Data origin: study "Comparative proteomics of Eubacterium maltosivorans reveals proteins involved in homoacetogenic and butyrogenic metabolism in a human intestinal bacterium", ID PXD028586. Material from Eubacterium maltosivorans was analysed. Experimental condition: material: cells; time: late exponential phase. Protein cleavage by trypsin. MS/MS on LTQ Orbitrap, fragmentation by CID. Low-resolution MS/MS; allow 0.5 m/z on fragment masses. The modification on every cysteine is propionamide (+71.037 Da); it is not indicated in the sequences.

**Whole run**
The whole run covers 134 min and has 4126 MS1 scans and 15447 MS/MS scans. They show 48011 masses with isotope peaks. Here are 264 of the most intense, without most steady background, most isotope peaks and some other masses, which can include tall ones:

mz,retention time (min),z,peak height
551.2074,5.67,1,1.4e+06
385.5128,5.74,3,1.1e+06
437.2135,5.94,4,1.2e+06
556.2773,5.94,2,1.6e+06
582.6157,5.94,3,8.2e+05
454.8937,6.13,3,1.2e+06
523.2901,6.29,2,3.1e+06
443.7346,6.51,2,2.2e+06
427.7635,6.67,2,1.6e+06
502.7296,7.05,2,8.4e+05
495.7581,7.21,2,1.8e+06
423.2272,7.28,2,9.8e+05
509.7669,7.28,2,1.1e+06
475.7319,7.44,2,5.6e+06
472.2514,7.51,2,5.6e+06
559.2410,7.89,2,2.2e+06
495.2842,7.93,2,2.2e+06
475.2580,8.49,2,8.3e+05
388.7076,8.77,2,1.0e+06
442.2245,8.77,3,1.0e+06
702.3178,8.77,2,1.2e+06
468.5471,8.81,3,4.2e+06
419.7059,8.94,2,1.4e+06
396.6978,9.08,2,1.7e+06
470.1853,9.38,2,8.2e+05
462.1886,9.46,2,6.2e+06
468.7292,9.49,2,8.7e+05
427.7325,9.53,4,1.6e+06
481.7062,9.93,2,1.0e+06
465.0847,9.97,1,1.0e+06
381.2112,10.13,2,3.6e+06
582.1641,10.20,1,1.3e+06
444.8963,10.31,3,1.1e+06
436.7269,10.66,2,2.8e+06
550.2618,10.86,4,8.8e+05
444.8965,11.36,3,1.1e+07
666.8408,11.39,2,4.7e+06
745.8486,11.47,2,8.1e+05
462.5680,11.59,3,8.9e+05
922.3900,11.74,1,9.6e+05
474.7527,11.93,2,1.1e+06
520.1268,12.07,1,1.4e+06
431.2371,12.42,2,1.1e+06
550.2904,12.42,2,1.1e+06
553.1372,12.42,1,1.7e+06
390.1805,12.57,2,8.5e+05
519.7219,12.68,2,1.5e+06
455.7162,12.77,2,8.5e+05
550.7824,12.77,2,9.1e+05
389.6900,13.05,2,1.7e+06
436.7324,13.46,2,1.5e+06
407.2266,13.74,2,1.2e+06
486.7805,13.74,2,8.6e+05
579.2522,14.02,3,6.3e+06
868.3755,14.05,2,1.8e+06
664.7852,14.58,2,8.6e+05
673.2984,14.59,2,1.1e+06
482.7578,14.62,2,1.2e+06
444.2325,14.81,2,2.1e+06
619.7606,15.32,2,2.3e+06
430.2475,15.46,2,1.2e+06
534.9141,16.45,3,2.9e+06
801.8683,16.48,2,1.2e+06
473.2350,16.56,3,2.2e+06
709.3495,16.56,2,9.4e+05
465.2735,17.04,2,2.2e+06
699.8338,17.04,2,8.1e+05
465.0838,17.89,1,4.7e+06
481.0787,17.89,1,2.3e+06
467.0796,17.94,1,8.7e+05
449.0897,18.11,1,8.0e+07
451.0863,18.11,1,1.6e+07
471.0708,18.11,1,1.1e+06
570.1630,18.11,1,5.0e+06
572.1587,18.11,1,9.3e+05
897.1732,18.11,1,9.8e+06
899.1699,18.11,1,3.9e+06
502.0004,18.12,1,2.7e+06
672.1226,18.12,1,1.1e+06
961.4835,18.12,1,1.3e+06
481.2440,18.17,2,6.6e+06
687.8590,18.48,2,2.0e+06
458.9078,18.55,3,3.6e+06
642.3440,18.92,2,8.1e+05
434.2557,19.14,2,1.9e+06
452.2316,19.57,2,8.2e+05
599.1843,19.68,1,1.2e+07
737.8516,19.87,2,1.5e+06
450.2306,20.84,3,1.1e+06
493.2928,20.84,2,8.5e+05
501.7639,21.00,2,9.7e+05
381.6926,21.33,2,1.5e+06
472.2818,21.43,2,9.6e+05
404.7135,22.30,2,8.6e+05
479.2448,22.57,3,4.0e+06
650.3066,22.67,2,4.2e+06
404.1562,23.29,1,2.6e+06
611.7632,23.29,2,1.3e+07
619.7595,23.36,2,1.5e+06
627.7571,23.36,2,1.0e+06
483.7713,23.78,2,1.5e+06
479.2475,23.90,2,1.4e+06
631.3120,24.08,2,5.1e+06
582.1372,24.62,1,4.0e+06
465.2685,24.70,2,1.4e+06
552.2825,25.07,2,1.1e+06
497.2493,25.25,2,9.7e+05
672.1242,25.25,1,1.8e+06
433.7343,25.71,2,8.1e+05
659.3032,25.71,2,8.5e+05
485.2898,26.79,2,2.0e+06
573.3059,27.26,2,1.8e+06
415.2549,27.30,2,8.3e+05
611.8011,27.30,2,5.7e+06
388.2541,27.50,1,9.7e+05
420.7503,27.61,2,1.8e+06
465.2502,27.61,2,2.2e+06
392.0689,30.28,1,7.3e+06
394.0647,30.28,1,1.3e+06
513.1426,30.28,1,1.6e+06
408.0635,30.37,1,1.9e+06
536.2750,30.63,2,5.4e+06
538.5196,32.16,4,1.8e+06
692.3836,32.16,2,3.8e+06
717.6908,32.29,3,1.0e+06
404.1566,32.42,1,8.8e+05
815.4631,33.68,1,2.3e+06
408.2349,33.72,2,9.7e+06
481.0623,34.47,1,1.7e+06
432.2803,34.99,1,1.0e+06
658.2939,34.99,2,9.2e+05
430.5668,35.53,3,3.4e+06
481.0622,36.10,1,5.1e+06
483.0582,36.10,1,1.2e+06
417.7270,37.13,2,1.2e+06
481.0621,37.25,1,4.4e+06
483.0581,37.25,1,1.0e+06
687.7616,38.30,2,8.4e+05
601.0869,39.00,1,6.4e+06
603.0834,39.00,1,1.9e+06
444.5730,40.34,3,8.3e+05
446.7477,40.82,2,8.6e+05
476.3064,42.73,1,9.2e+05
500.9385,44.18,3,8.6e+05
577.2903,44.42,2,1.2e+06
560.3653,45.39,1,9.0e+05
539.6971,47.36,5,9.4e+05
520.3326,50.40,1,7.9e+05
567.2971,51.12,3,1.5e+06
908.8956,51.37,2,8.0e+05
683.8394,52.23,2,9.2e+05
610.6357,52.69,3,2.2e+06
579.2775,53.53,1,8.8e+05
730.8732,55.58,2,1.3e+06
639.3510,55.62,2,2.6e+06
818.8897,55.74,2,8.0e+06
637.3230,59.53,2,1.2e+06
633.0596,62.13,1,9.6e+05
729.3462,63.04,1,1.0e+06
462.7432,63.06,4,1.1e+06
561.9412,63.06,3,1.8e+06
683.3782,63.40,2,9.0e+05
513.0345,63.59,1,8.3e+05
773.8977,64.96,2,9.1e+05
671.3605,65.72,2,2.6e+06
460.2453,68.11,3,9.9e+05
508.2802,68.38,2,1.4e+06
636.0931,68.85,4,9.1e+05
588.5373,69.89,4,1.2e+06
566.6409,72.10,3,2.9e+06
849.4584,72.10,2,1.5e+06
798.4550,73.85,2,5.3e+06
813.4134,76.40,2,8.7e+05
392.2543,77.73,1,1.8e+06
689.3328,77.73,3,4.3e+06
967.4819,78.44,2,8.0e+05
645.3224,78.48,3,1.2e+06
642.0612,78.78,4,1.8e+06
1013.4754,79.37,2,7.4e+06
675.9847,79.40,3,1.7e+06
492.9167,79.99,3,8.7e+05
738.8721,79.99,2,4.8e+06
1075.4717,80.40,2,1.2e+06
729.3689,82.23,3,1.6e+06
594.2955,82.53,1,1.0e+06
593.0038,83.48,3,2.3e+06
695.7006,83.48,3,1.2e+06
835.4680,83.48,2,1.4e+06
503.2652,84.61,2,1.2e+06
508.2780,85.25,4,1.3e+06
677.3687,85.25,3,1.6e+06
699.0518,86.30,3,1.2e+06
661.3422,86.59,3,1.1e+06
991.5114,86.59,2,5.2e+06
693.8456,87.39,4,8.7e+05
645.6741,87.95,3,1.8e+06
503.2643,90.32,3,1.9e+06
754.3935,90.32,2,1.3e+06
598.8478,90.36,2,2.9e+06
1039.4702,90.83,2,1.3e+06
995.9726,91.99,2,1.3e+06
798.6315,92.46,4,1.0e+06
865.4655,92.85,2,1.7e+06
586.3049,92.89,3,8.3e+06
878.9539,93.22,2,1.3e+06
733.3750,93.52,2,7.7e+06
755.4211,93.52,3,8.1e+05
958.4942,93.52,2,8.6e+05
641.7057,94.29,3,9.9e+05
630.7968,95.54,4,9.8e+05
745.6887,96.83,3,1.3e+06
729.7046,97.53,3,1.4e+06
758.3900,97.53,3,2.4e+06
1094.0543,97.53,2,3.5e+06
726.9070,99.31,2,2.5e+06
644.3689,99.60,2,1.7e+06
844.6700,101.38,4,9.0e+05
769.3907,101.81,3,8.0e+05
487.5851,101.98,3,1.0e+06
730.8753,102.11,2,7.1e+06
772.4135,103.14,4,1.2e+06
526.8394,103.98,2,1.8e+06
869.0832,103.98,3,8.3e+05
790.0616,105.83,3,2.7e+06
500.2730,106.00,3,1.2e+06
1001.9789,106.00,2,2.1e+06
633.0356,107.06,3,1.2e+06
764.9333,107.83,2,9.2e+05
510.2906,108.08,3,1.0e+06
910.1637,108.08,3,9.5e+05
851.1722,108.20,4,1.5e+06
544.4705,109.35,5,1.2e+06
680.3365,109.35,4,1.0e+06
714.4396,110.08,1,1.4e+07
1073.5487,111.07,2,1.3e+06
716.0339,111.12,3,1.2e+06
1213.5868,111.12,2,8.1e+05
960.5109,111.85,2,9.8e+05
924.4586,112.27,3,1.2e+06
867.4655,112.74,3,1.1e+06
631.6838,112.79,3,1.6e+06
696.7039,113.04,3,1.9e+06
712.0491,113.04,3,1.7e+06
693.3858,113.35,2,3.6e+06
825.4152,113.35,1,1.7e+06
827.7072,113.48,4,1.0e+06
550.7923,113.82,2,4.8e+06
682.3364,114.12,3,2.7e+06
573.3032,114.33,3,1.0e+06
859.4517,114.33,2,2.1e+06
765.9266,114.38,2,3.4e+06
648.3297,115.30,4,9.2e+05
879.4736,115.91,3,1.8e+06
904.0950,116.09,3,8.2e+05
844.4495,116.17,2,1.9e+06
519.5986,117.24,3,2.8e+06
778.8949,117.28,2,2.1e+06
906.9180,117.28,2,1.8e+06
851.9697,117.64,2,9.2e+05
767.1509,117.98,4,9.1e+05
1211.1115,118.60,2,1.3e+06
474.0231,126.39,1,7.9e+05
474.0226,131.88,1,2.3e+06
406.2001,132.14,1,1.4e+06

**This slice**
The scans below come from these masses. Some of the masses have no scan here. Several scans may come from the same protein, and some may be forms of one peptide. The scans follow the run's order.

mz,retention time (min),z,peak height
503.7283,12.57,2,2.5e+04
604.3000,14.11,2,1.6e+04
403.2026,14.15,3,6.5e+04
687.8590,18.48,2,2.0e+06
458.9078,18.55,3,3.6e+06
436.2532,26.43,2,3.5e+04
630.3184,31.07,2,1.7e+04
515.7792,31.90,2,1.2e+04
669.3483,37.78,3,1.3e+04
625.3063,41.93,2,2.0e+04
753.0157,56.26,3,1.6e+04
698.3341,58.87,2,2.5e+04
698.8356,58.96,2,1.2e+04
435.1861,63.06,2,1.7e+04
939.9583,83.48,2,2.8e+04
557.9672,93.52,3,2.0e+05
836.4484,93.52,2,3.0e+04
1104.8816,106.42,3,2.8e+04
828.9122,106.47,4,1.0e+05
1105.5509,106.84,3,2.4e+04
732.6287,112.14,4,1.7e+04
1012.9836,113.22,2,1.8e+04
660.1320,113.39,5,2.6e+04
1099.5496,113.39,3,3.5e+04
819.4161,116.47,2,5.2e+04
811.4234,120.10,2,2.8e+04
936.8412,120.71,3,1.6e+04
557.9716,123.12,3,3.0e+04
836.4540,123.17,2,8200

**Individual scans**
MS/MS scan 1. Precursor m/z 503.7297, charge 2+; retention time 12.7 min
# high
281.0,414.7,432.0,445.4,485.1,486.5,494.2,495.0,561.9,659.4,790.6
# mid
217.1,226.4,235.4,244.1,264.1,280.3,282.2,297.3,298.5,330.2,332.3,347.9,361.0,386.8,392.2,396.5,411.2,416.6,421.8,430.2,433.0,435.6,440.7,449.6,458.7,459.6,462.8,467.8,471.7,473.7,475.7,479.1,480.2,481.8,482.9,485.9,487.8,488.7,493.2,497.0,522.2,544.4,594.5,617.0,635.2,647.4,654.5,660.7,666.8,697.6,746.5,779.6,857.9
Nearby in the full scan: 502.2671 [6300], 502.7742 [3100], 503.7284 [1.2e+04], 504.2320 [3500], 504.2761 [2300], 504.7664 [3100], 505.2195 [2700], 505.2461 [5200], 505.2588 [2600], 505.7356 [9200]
Fragment assignments: y(4) 445.4; y(5) 544.4; y(7) 790.6; b(2) 217.1; y(6) or b(6) 659.4; precursor-H2O++ 495.0
Leading candidate: SEMDVPNSK - firm
From: Valine--tRNA ligase (valS, A0A4P9C404)

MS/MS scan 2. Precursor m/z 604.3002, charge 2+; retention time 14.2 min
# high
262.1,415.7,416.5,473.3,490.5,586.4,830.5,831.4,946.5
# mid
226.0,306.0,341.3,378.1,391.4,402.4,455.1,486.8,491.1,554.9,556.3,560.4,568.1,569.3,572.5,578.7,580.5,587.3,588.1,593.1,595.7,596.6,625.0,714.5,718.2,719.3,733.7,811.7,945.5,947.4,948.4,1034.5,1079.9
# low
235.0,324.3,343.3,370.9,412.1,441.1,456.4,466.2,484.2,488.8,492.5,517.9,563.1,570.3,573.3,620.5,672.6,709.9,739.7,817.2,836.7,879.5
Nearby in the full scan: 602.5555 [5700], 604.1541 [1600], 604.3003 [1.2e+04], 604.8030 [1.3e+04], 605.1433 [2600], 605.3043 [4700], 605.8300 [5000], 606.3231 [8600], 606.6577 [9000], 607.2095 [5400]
Fragment assignments: y(2) 262.1; y(3) 391.4; y(4) 490.5; y(7) 830.5; y(7)++ 415.7; y(8) 945.5; y(8)++ 473.3; y(9)++ 554.9; b(3) 378.1; b(6) 718.2; b(8) 946.5; b(5)-NH3 586.4; y(7) 13C 831.4; b(8) 13C 947.4
Leading candidate: VYDPKDVESR - firm
From: Valine--tRNA ligase (valS, A0A4P9C404)

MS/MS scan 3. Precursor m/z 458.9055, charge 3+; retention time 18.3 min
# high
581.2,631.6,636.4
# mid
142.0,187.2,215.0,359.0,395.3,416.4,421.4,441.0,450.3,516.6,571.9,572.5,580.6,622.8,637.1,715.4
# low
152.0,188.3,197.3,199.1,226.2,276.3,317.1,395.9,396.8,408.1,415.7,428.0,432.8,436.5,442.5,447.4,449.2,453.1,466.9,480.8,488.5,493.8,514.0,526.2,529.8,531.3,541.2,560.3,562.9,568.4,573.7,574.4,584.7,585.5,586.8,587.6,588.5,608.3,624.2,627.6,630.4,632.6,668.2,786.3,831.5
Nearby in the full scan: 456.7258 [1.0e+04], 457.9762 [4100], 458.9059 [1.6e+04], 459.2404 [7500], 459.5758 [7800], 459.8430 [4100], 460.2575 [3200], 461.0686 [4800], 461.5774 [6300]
Fragment assignments: y(3) 317.1; y(8) 831.5; y(8)++ 416.4; y(10)++ 516.6; y(11)++ 581.2; y(12)++ 631.6; b(2) 215.0; b(10)++ 529.8; y(11)-H2O++ 571.9; a(2) 187.2
Leading candidate: LTEAEDKAAEGIK - firm
From: Methylenetetrahydrofolate reductase (CPZ25_011925, A0A4P9C984)

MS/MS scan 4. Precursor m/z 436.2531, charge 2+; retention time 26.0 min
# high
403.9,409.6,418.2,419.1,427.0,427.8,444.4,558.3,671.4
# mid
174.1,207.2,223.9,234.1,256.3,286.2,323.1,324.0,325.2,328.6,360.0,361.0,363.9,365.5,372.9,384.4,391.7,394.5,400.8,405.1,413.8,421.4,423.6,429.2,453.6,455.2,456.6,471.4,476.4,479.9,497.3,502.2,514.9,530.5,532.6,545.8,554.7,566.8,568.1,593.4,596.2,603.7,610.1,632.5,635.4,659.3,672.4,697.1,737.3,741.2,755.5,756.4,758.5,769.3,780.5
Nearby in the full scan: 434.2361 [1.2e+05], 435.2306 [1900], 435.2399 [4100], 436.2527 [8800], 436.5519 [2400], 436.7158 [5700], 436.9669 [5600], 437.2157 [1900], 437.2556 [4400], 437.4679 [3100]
Fragment assignments: y(4) 444.4; y(5) 558.3; y(6) 671.4; y(7) 758.5; b(6) 596.2; a(3) 286.2; precursor-H2O++ 427.0; y(6) 13C 672.4
Leading candidate: ISLNPATR - firm
From: MoxR family ATPase (CPZ25_010620, A0A4P9C8E0)

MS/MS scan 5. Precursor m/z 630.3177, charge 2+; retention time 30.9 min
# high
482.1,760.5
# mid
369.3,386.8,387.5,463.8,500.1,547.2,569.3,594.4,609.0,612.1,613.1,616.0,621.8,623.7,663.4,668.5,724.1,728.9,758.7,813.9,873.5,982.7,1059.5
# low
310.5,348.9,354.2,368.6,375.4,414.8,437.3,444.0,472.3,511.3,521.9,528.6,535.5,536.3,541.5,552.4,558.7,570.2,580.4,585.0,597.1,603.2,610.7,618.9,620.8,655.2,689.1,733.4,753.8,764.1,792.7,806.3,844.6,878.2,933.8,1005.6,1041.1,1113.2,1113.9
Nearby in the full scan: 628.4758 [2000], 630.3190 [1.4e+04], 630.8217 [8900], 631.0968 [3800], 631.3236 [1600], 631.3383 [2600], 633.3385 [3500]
Fragment assignments: y(5) 663.4; y(6) 760.5; y(7) 873.5; y(9) 1059.5; b(5) 500.1; b(9) 982.7; b(4)-H2O 369.3; b(5)-H2O 482.1
Leading candidate: TVDAIPQQEMK - firm
From: MacB protein (CPZ25_001400, A0A4P9C3R3)

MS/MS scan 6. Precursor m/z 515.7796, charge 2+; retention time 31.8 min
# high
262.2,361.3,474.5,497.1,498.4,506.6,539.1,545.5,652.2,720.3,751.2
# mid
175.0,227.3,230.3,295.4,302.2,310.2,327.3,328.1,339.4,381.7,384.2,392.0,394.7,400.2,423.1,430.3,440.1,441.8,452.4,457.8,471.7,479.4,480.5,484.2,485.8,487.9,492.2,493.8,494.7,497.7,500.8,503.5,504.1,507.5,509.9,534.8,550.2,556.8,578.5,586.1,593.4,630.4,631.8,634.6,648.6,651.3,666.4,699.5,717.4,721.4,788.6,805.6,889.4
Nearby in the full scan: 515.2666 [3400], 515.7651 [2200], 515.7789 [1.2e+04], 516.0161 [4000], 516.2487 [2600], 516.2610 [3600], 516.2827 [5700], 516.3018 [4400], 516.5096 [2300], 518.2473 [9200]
Fragment assignments: y(2) 262.2; y(3) 361.3; y(4) 474.5; y(5) 545.5; y(7) 788.6; b(3)-H2O 339.4; precursor-H2O++ 506.6
Leading candidate: ELNEALVSR - firm
From: MoxR family ATPase (CPZ25_010620, A0A4P9C8E0)

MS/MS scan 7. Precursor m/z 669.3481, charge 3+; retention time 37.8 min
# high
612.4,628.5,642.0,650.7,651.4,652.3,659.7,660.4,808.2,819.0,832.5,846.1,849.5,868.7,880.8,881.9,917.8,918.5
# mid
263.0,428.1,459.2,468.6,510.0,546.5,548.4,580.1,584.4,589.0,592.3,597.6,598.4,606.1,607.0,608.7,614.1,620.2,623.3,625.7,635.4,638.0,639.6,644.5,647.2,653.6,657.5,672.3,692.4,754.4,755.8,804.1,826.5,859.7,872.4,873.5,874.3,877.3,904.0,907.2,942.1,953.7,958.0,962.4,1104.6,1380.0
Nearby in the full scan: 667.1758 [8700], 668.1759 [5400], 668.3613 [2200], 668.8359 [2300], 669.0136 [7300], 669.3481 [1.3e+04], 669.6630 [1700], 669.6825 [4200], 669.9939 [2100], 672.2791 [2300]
Fragment assignments: none made
Leading candidate: unidentified

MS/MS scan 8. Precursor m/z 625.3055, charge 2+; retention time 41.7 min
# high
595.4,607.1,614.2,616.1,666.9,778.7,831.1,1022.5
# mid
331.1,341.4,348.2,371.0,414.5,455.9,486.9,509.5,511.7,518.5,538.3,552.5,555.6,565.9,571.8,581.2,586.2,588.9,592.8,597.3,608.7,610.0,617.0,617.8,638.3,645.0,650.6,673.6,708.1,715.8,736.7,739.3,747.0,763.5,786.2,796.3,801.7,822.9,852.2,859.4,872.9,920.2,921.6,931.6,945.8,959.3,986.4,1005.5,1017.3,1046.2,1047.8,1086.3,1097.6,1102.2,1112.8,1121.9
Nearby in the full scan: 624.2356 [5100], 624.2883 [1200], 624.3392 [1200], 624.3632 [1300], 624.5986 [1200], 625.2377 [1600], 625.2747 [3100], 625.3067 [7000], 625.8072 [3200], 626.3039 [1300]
Fragment assignments: y(9) 859.4; y(10) 1022.5; y(10)-NH3 1005.5
Leading candidate: NLYGEGSDPIGK - firm
From: MacB protein (CPZ25_001400, A0A4P9C3R3)

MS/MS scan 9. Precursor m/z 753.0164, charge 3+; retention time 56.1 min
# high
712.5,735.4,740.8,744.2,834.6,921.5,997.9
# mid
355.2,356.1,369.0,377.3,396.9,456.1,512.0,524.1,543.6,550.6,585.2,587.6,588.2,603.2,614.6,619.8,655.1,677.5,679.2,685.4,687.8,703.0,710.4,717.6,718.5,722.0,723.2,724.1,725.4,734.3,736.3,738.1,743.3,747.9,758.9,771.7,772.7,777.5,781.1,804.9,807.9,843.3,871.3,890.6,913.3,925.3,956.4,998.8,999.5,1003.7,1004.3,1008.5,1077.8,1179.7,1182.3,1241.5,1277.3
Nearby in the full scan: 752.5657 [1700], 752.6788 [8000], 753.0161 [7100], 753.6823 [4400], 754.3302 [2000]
Fragment assignments: y(8) 843.3; y(9) 956.4; y(11)++ 588.2; y(16)++ 834.6; y(17)++ 921.5; y(19)++ 999.5; b(14)++ 735.4; b(15)++ 771.7; b(7)-H2O 743.3; b(19)-H2O++ 997.9
Leading candidate: EEGVCDGAHIM[Oxidation]AIGAEENVPK as its M+1 isotope - fair
From: Methylenetetrahydrofolate reductase (CPZ25_011925, A0A4P9C984), if the peptide is right

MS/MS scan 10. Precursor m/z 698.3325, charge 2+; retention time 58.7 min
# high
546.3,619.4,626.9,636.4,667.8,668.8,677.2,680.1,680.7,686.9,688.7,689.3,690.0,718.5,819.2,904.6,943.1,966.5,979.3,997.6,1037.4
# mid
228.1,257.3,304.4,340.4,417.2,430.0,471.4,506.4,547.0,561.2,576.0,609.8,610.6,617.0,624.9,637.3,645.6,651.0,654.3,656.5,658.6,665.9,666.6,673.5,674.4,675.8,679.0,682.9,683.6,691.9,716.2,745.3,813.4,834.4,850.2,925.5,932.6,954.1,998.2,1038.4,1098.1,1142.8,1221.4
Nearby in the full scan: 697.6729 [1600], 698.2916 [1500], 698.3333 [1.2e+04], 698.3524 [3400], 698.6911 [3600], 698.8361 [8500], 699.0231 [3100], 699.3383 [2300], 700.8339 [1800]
Fragment assignments: y(2) 304.4; y(3) 417.2; y(4) 546.3; y(6) 819.2; y(7) 966.5; y(8) 1037.4; y(9)++ 576.0; y(10)++ 619.4; b(5) 430.0; b(8) 850.2; b(9) 979.3; b(11) 1221.4; b(3)-H2O 228.1; precursor-H2O++ 689.3; y(8) 13C 1038.4
Leading candidate: ASSLAM[Oxidation]CVELER - firm
From: Methylenetetrahydrofolate reductase (CPZ25_011925, A0A4P9C984)

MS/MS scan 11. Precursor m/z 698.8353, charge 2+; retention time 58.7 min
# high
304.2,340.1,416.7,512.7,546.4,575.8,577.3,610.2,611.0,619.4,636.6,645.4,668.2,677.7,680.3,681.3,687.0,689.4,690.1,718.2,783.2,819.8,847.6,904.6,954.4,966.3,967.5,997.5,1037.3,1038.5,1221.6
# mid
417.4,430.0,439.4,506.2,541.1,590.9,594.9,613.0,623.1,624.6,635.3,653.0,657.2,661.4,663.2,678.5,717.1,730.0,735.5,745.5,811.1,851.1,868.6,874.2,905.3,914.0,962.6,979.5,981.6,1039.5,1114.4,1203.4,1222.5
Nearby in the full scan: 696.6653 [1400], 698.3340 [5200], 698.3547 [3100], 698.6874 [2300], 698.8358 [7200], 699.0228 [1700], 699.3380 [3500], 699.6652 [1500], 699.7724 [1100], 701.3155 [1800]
Fragment assignments: y(2) 304.2; y(3) 417.4; y(4) 546.4; y(5) 645.4; y(7) 966.3; y(8) 1037.3; y(9)++ 575.8; y(10)++ 619.4; y(11)++ 663.2; b(6) 577.3; b(9) 979.5; b(11) 1221.6; precursor-H2O++ 689.4; y(8) 13C 1038.5; b(11) 13C 1222.5
Leading candidate: ASSLAM[Oxidation]CVELER as its M+1 isotope - firm
From: Methylenetetrahydrofolate reductase (CPZ25_011925, A0A4P9C984)

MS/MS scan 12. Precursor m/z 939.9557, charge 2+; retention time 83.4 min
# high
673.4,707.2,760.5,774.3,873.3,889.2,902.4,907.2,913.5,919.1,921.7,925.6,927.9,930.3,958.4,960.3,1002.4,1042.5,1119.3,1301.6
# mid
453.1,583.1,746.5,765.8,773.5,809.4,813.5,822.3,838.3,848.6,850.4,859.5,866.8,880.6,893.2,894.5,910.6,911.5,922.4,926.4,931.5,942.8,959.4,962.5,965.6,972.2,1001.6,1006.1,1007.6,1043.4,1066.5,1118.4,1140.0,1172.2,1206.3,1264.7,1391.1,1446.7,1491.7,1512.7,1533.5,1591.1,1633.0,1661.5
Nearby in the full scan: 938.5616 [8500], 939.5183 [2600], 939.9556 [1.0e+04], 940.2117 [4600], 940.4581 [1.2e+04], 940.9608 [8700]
Fragment assignments: y(7) 673.4; y(8) 760.5; y(9) 873.3; y(10) 1002.4; y(13) 1301.6; b(6) 707.2; b(10) 1119.3; b(11) 1206.3; b(14) 1533.5; b(16) 1661.5; b(8)-H2O 859.5
Leading candidate: YGDEIEGLEISNNVGAAK - firm
From: MacB protein (CPZ25_001400, A0A4P9C3R3)

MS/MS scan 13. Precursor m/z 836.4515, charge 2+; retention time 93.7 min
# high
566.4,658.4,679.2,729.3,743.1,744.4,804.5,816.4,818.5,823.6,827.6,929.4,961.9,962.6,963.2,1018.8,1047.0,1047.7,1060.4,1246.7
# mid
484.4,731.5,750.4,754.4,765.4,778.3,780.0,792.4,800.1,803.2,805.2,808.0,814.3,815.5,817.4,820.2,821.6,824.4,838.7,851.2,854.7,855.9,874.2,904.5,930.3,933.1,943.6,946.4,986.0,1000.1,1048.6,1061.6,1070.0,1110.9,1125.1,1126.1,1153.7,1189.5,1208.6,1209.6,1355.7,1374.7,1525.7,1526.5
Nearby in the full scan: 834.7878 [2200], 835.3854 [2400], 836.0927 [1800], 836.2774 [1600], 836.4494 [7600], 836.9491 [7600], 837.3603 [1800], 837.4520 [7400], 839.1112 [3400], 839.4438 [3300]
Fragment assignments: y(6) 658.4; y(7) 729.3; y(8) 816.4; y(9) 929.4; y(10) 1060.4; y(11) 1189.5; y(12) 1246.7; y(13) 1374.7; y(14)++ 744.4; y(15)++ 780.0; b(7) 743.1; b(9) 943.6; b(12) 1208.6; b(13) 1355.7; b(15) 1525.7; precursor-H2O++ 827.6; y(8) 13C 817.4; y(9) 13C 930.3; y(10) 13C 1061.6; b(12) 13C 1209.6; b(15) 13C 1526.5
Leading candidate: IAIQGEMLSAGHFGIK - firm
From: Methylenetetrahydrofolate reductase (CPZ25_011925, A0A4P9C984)

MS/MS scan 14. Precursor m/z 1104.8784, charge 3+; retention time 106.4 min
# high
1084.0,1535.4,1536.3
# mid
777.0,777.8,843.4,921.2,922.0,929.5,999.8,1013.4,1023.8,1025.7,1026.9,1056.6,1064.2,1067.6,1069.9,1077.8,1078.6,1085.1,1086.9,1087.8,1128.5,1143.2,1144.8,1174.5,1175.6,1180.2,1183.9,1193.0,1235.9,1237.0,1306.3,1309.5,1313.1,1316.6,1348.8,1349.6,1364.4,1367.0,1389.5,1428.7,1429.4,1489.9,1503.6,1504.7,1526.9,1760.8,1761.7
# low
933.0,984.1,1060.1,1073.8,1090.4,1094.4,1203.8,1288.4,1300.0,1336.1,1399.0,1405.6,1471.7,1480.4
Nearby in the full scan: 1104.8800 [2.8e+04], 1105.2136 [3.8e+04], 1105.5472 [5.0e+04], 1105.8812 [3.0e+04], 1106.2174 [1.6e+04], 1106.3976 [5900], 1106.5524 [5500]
Fragment assignments: y(8) 843.4; y(11) 1174.5; y(15)++ 777.0; y(19)++ 999.8; y(20)++ 1064.2; y(21)++ 1128.5; y(22)++ 1193.0; y(24)++ 1313.1; y(25)++ 1348.8; y(28)++ 1536.3; b(9) 929.5; b(16) 1760.8; b(19)++ 1013.4; b(20)++ 1069.9; b(23)++ 1235.9; b(26)++ 1364.4; b(27)++ 1428.7; b(29)++ 1535.4; b(16) 13C 1761.7
Leading candidate: IAGEFVAQLKEEGVCDGAHIM[Oxidation]AIGAEENVPK - firm
From: Methylenetetrahydrofolate reductase (CPZ25_011925, A0A4P9C984)

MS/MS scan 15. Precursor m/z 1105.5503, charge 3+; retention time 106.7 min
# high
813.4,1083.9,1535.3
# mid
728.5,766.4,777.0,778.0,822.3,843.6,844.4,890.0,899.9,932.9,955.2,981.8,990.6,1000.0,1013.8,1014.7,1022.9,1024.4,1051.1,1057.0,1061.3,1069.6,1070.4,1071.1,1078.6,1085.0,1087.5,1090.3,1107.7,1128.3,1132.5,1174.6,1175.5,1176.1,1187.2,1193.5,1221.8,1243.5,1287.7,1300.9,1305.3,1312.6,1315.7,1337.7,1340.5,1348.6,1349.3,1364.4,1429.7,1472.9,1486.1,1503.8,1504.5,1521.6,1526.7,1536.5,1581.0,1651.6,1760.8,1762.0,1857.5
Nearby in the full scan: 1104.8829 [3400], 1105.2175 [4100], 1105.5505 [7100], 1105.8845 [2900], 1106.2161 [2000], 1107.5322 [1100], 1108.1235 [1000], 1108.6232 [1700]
Fragment assignments: y(11) 1174.6; y(12) 1287.7; y(15)++ 777.0; y(25)++ 1348.6; y(27)+++ 981.8; b(12) 1315.7; b(16) 1760.8; b(19)++ 1013.8; b(20)++ 1070.4; b(26)++ 1364.4; b(28)++ 1486.1; b(29)++ 1535.3; y(19)-H2O++ 990.6; b(20)-H2O++ or y(30)-H2O+++ 1061.3; y(11) 13C 1175.5
Leading candidate: IAGEFVAQLKEEGVCDGAHIM[Oxidation]AIGAEENVPK as its M+2 isotope - good
From: Methylenetetrahydrofolate reductase (CPZ25_011925, A0A4P9C984)

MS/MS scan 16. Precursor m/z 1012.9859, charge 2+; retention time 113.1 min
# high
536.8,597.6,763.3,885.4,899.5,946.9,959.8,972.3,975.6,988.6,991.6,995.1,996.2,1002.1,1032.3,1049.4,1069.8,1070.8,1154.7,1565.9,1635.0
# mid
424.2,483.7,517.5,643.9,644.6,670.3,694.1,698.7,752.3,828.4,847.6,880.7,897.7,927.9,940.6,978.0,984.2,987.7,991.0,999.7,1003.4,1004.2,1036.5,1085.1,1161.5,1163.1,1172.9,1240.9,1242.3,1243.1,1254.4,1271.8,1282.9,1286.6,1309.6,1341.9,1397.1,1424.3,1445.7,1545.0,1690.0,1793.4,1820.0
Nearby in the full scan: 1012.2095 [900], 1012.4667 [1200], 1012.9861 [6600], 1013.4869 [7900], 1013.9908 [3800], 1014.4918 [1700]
Fragment assignments: none made
Leading candidate: not identified

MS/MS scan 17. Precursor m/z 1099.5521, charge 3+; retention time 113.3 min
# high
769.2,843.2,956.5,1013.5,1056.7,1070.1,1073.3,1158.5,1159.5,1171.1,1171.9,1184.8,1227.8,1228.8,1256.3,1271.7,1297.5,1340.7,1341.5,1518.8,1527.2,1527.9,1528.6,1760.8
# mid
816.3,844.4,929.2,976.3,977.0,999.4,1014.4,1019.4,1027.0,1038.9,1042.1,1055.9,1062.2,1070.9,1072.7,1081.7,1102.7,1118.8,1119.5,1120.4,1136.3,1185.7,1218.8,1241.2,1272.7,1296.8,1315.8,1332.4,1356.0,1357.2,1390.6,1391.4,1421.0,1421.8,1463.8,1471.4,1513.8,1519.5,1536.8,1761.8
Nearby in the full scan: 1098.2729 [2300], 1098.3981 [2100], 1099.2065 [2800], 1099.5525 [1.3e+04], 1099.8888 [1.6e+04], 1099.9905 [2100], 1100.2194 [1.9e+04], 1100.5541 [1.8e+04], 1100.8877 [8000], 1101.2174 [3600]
Against scan 14, the neutral mass is about 15.98 Da lighter. The peaks in common include that scan's b(16), b(19)++, b(20)++ and y(8). Shifted by that mass, divided by the ion's charge: scan 14's b(23)++ to 1227.8, b(26)++ to 1356.0, b(29)++ to 1527.2, y(11) to 1158.5, y(15)++ to 769.2.
Fragment assignments: y(8) 843.2; y(9) 956.5; y(11) 1158.5; y(12) 1271.7; y(15) 1536.8; y(15)++ 769.2; y(21)++ 1120.4; y(22)++ 1184.8; y(23)++ 1241.2; y(25)++ 1340.7; y(27)++ 1463.8; y(27)+++ 976.3; y(28)++ 1528.6; y(28)+++ 1019.4; b(8) 816.3; b(12) 1315.8; b(16) 1760.8; b(19)++ 1013.5; b(20)++ 1070.1; b(22)++ 1171.1; b(23)++ 1227.8; b(24)++ 1256.3; b(26)++ 1356.0; b(29)++ 1527.2; b(23)-H2O++ 1218.8; y(13)-H2O or y(26)++ 1390.6; y(8) 13C 844.4; y(11) 13C 1159.5; y(12) 13C 1272.7; b(16) 13C 1761.8
Leading candidate: IAGEFVAQLKEEGVCDGAHIMAIGAEENVPK - firm
From: Methylenetetrahydrofolate reductase (CPZ25_011925, A0A4P9C984)

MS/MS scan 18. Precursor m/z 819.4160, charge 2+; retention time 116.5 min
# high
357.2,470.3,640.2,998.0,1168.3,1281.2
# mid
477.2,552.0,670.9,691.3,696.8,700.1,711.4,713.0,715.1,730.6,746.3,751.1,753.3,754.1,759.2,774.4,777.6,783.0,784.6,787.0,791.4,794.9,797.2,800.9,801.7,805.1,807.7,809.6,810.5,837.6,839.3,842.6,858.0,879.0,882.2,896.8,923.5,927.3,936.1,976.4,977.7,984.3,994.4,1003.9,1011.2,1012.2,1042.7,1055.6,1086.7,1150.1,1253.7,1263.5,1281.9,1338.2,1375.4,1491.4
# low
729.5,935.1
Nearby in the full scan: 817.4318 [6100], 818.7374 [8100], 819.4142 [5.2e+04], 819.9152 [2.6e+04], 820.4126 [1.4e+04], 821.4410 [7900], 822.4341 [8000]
Fragment assignments: y(3) 357.2; y(4) 470.3; y(6) 640.2; y(7) 711.4; y(9) 923.5; y(10) 1086.7; y(12) 1375.4; b(4) 552.0; b(5) 715.1; b(7) 927.3; b(8) 998.0; b(10) 1168.3; b(11) 1281.2; b(13) 1491.4; b(11)-H2O 1263.5
Leading candidate: DM[Oxidation]DCYVLAGIIPLK - firm
From: Methylenetetrahydrofolate reductase (CPZ25_011925, A0A4P9C984)

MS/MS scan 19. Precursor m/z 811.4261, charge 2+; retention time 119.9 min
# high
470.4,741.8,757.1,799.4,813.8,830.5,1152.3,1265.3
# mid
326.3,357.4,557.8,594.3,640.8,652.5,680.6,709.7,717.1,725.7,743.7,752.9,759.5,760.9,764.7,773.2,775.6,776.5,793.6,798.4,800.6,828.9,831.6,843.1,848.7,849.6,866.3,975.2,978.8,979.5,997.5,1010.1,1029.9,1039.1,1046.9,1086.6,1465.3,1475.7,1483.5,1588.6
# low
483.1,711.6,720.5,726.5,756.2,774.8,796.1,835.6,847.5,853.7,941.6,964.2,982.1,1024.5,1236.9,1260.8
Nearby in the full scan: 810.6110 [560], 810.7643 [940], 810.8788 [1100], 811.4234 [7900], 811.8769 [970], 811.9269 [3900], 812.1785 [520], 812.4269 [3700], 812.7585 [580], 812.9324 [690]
Against scan 18, this peptide measures about 15.98 Da lighter. The peaks in common include that scan's y(4) and y(10). Moved by the same mass: scan 18's b(10) to 1152.3, b(11) to 1265.3, b(13) to 1475.7.
Fragment assignments: y(4) 470.4; y(10) 1086.6; y(11) 1260.8; b(6) 798.4; b(9) 1039.1; b(10) 1152.3; b(11) 1265.3; b(13) 1475.7; b(8)-H2O 964.2
Leading candidate: DMDCYVLAGIIPLK - good
From: Methylenetetrahydrofolate reductase (CPZ25_011925, A0A4P9C984)

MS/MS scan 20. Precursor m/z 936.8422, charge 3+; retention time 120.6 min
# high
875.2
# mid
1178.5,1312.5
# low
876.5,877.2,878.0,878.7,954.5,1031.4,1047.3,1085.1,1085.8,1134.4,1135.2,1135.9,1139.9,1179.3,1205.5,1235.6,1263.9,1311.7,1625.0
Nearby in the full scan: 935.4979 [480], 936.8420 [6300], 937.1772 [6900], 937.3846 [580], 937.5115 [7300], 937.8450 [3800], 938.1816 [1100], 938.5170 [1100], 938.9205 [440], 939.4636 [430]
Fragment assignments: y(20)++ 1085.1; y(22)++ 1178.5; y(25)++ 1311.7; y(25)+++ 875.2; y(16)-H2O++ 878.0
Leading candidate: SVPGISVPDALIERLTEAEDKAAEGIK - tentative
From: Methylenetetrahydrofolate reductase (CPZ25_011925, A0A4P9C984), if the peptide is right

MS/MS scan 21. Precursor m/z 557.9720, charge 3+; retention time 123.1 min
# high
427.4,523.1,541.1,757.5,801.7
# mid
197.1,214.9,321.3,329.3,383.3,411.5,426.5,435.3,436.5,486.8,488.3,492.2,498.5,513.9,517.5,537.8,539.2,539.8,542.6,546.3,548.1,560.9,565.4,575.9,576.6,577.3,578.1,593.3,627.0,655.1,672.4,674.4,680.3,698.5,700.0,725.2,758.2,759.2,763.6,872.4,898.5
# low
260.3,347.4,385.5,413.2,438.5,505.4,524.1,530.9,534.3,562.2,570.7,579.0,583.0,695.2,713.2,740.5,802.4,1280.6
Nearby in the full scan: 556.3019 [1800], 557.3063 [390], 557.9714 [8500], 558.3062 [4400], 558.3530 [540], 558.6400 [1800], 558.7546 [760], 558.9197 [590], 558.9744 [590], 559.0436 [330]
Fragment assignments: y(2) 260.3; y(4) 488.3; y(6) 672.4; y(7) 801.7; y(10)++ 583.0; y(12)++ 700.0; y(13)++ 757.5; y(14)+++ 539.2; b(7) 758.2; b(14)++ 763.6; b(8)-H2O++ 427.4
Leading candidate: GTDFSHILEIADLLK - firm
From: Methylenetetrahydrofolate reductase (CPZ25_011925, A0A4P9C984)

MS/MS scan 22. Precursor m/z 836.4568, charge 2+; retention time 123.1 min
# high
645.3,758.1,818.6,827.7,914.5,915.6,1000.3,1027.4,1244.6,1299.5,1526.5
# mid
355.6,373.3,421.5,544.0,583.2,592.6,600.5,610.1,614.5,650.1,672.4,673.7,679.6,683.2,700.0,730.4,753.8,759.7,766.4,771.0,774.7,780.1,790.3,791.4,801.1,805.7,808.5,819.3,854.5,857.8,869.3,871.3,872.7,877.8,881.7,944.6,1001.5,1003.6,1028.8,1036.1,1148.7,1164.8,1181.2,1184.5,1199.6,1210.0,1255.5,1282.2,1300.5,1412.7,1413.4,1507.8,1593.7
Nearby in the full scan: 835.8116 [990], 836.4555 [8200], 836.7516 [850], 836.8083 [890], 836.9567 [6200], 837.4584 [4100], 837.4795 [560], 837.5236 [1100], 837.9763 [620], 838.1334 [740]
Same neutral mass as scan 21, at another charge and at about the same time. Recurring here: that scan's b(7), y(6) and y(12)++.
Fragment assignments: y(3) 373.3; y(6) 672.4; y(8) 914.5; y(9) 1027.4; y(10) 1164.8; y(12)++ 700.0; b(6) 645.3; b(7) 758.1; b(8) 871.3; b(9) 1000.3; b(11) 1184.5; b(12) 1299.5; b(13) 1412.7; b(14)-H2O 1507.8; a(7) 730.4; precursor-H2O++ 827.7; y(8) 13C 915.6; b(9) 13C 1001.5; b(12) 13C 1300.5
Leading candidate: GTDFSHILEIADLLK - firm
From: Methylenetetrahydrofolate reductase (CPZ25_011925, A0A4P9C984)

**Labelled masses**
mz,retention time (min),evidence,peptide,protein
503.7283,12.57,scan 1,SEMDVPNSK,valS
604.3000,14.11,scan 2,VYDPKDVESR,valS
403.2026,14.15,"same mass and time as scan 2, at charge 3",VYDPKDVESR,valS
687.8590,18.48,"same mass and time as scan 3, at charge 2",LTEAEDKAAEGIK,Methylenetetrahydrofolate reductase (A0A4P9C984)
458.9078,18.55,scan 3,LTEAEDKAAEGIK,Methylenetetrahydrofolate reductase (A0A4P9C984)
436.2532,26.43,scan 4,ISLNPATR,MoxR family ATPase (A0A4P9C8E0)
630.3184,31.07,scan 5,TVDAIPQQEMK,MacB protein (A0A4P9C3R3)
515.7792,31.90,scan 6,ELNEALVSR,MoxR family ATPase (A0A4P9C8E0)
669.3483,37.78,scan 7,not assigned,-
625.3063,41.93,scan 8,NLYGEGSDPIGK,MacB protein (A0A4P9C3R3)
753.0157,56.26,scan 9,EEGVCDGAHIM[Oxidation]AIGAEENVPK as its M+1 isotope (uncertain),"Methylenetetrahydrofolate reductase (A0A4P9C984), if the peptide is right"
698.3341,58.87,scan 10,ASSLAM[Oxidation]CVELER,Methylenetetrahydrofolate reductase (A0A4P9C984)
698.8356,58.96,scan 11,ASSLAM[Oxidation]CVELER as its M+1 isotope,Methylenetetrahydrofolate reductase (A0A4P9C984)
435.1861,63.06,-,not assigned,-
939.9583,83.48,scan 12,YGDEIEGLEISNNVGAAK,MacB protein (A0A4P9C3R3)
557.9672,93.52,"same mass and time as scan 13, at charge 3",IAIQGEMLSAGHFGIK,Methylenetetrahydrofolate reductase (A0A4P9C984)
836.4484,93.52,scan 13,IAIQGEMLSAGHFGIK,Methylenetetrahydrofolate reductase (A0A4P9C984)
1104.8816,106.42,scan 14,IAGEFVAQLKEEGVCDGAHIM[Oxidation]AIGAEENVPK,Methylenetetrahydrofolate reductase (A0A4P9C984)
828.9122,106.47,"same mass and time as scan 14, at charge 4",IAGEFVAQLKEEGVCDGAHIM[Oxidation]AIGAEENVPK,Methylenetetrahydrofolate reductase (A0A4P9C984)
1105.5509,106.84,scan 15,IAGEFVAQLKEEGVCDGAHIM[Oxidation]AIGAEENVPK as its M+2 isotope,Methylenetetrahydrofolate reductase (A0A4P9C984)
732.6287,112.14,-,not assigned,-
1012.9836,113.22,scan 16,not assigned,-
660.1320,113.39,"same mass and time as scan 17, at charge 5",IAGEFVAQLKEEGVCDGAHIMAIGAEENVPK,Methylenetetrahydrofolate reductase (A0A4P9C984)
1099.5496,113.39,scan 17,IAGEFVAQLKEEGVCDGAHIMAIGAEENVPK,Methylenetetrahydrofolate reductase (A0A4P9C984)
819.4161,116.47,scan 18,DM[Oxidation]DCYVLAGIIPLK,Methylenetetrahydrofolate reductase (A0A4P9C984)
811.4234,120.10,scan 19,DMDCYVLAGIIPLK,Methylenetetrahydrofolate reductase (A0A4P9C984)
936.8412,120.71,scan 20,SVPGISVPDALIERLTEAEDKAAEGIK (uncertain),"Methylenetetrahydrofolate reductase (A0A4P9C984), if the peptide is right"
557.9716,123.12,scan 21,GTDFSHILEIADLLK,Methylenetetrahydrofolate reductase (A0A4P9C984)
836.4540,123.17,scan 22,GTDFSHILEIADLLK,Methylenetetrahydrofolate reductase (A0A4P9C984)

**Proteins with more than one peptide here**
- Scans 1 and 2: 2 peptides of Valine--tRNA ligase (valS, A0A4P9C404). These scans cover residues 8-17 and 744-752 of its 882 residues.
- Scans 3, 10, 11, 13, 14, 15, 17, 18, 19, 21 and 22: 6 peptides of Methylenetetrahydrofolate reductase (CPZ25_011925, A0A4P9C984). These scans cover residues 29-43, 61-72, 89-104, 208-221 and 246-289 of its 296 residues. Scans 9 and 20 may belong here too.
- Scans 4 and 6: 2 peptides of MoxR family ATPase (CPZ25_010620, A0A4P9C8E0). These scans cover residues 164-171 and 185-193 of its 304 residues.
- Scans 5, 8 and 12: 3 peptides of MacB protein (CPZ25_001400, A0A4P9C3R3). These scans cover residues 94-122 and 165-176 of its 418 residues.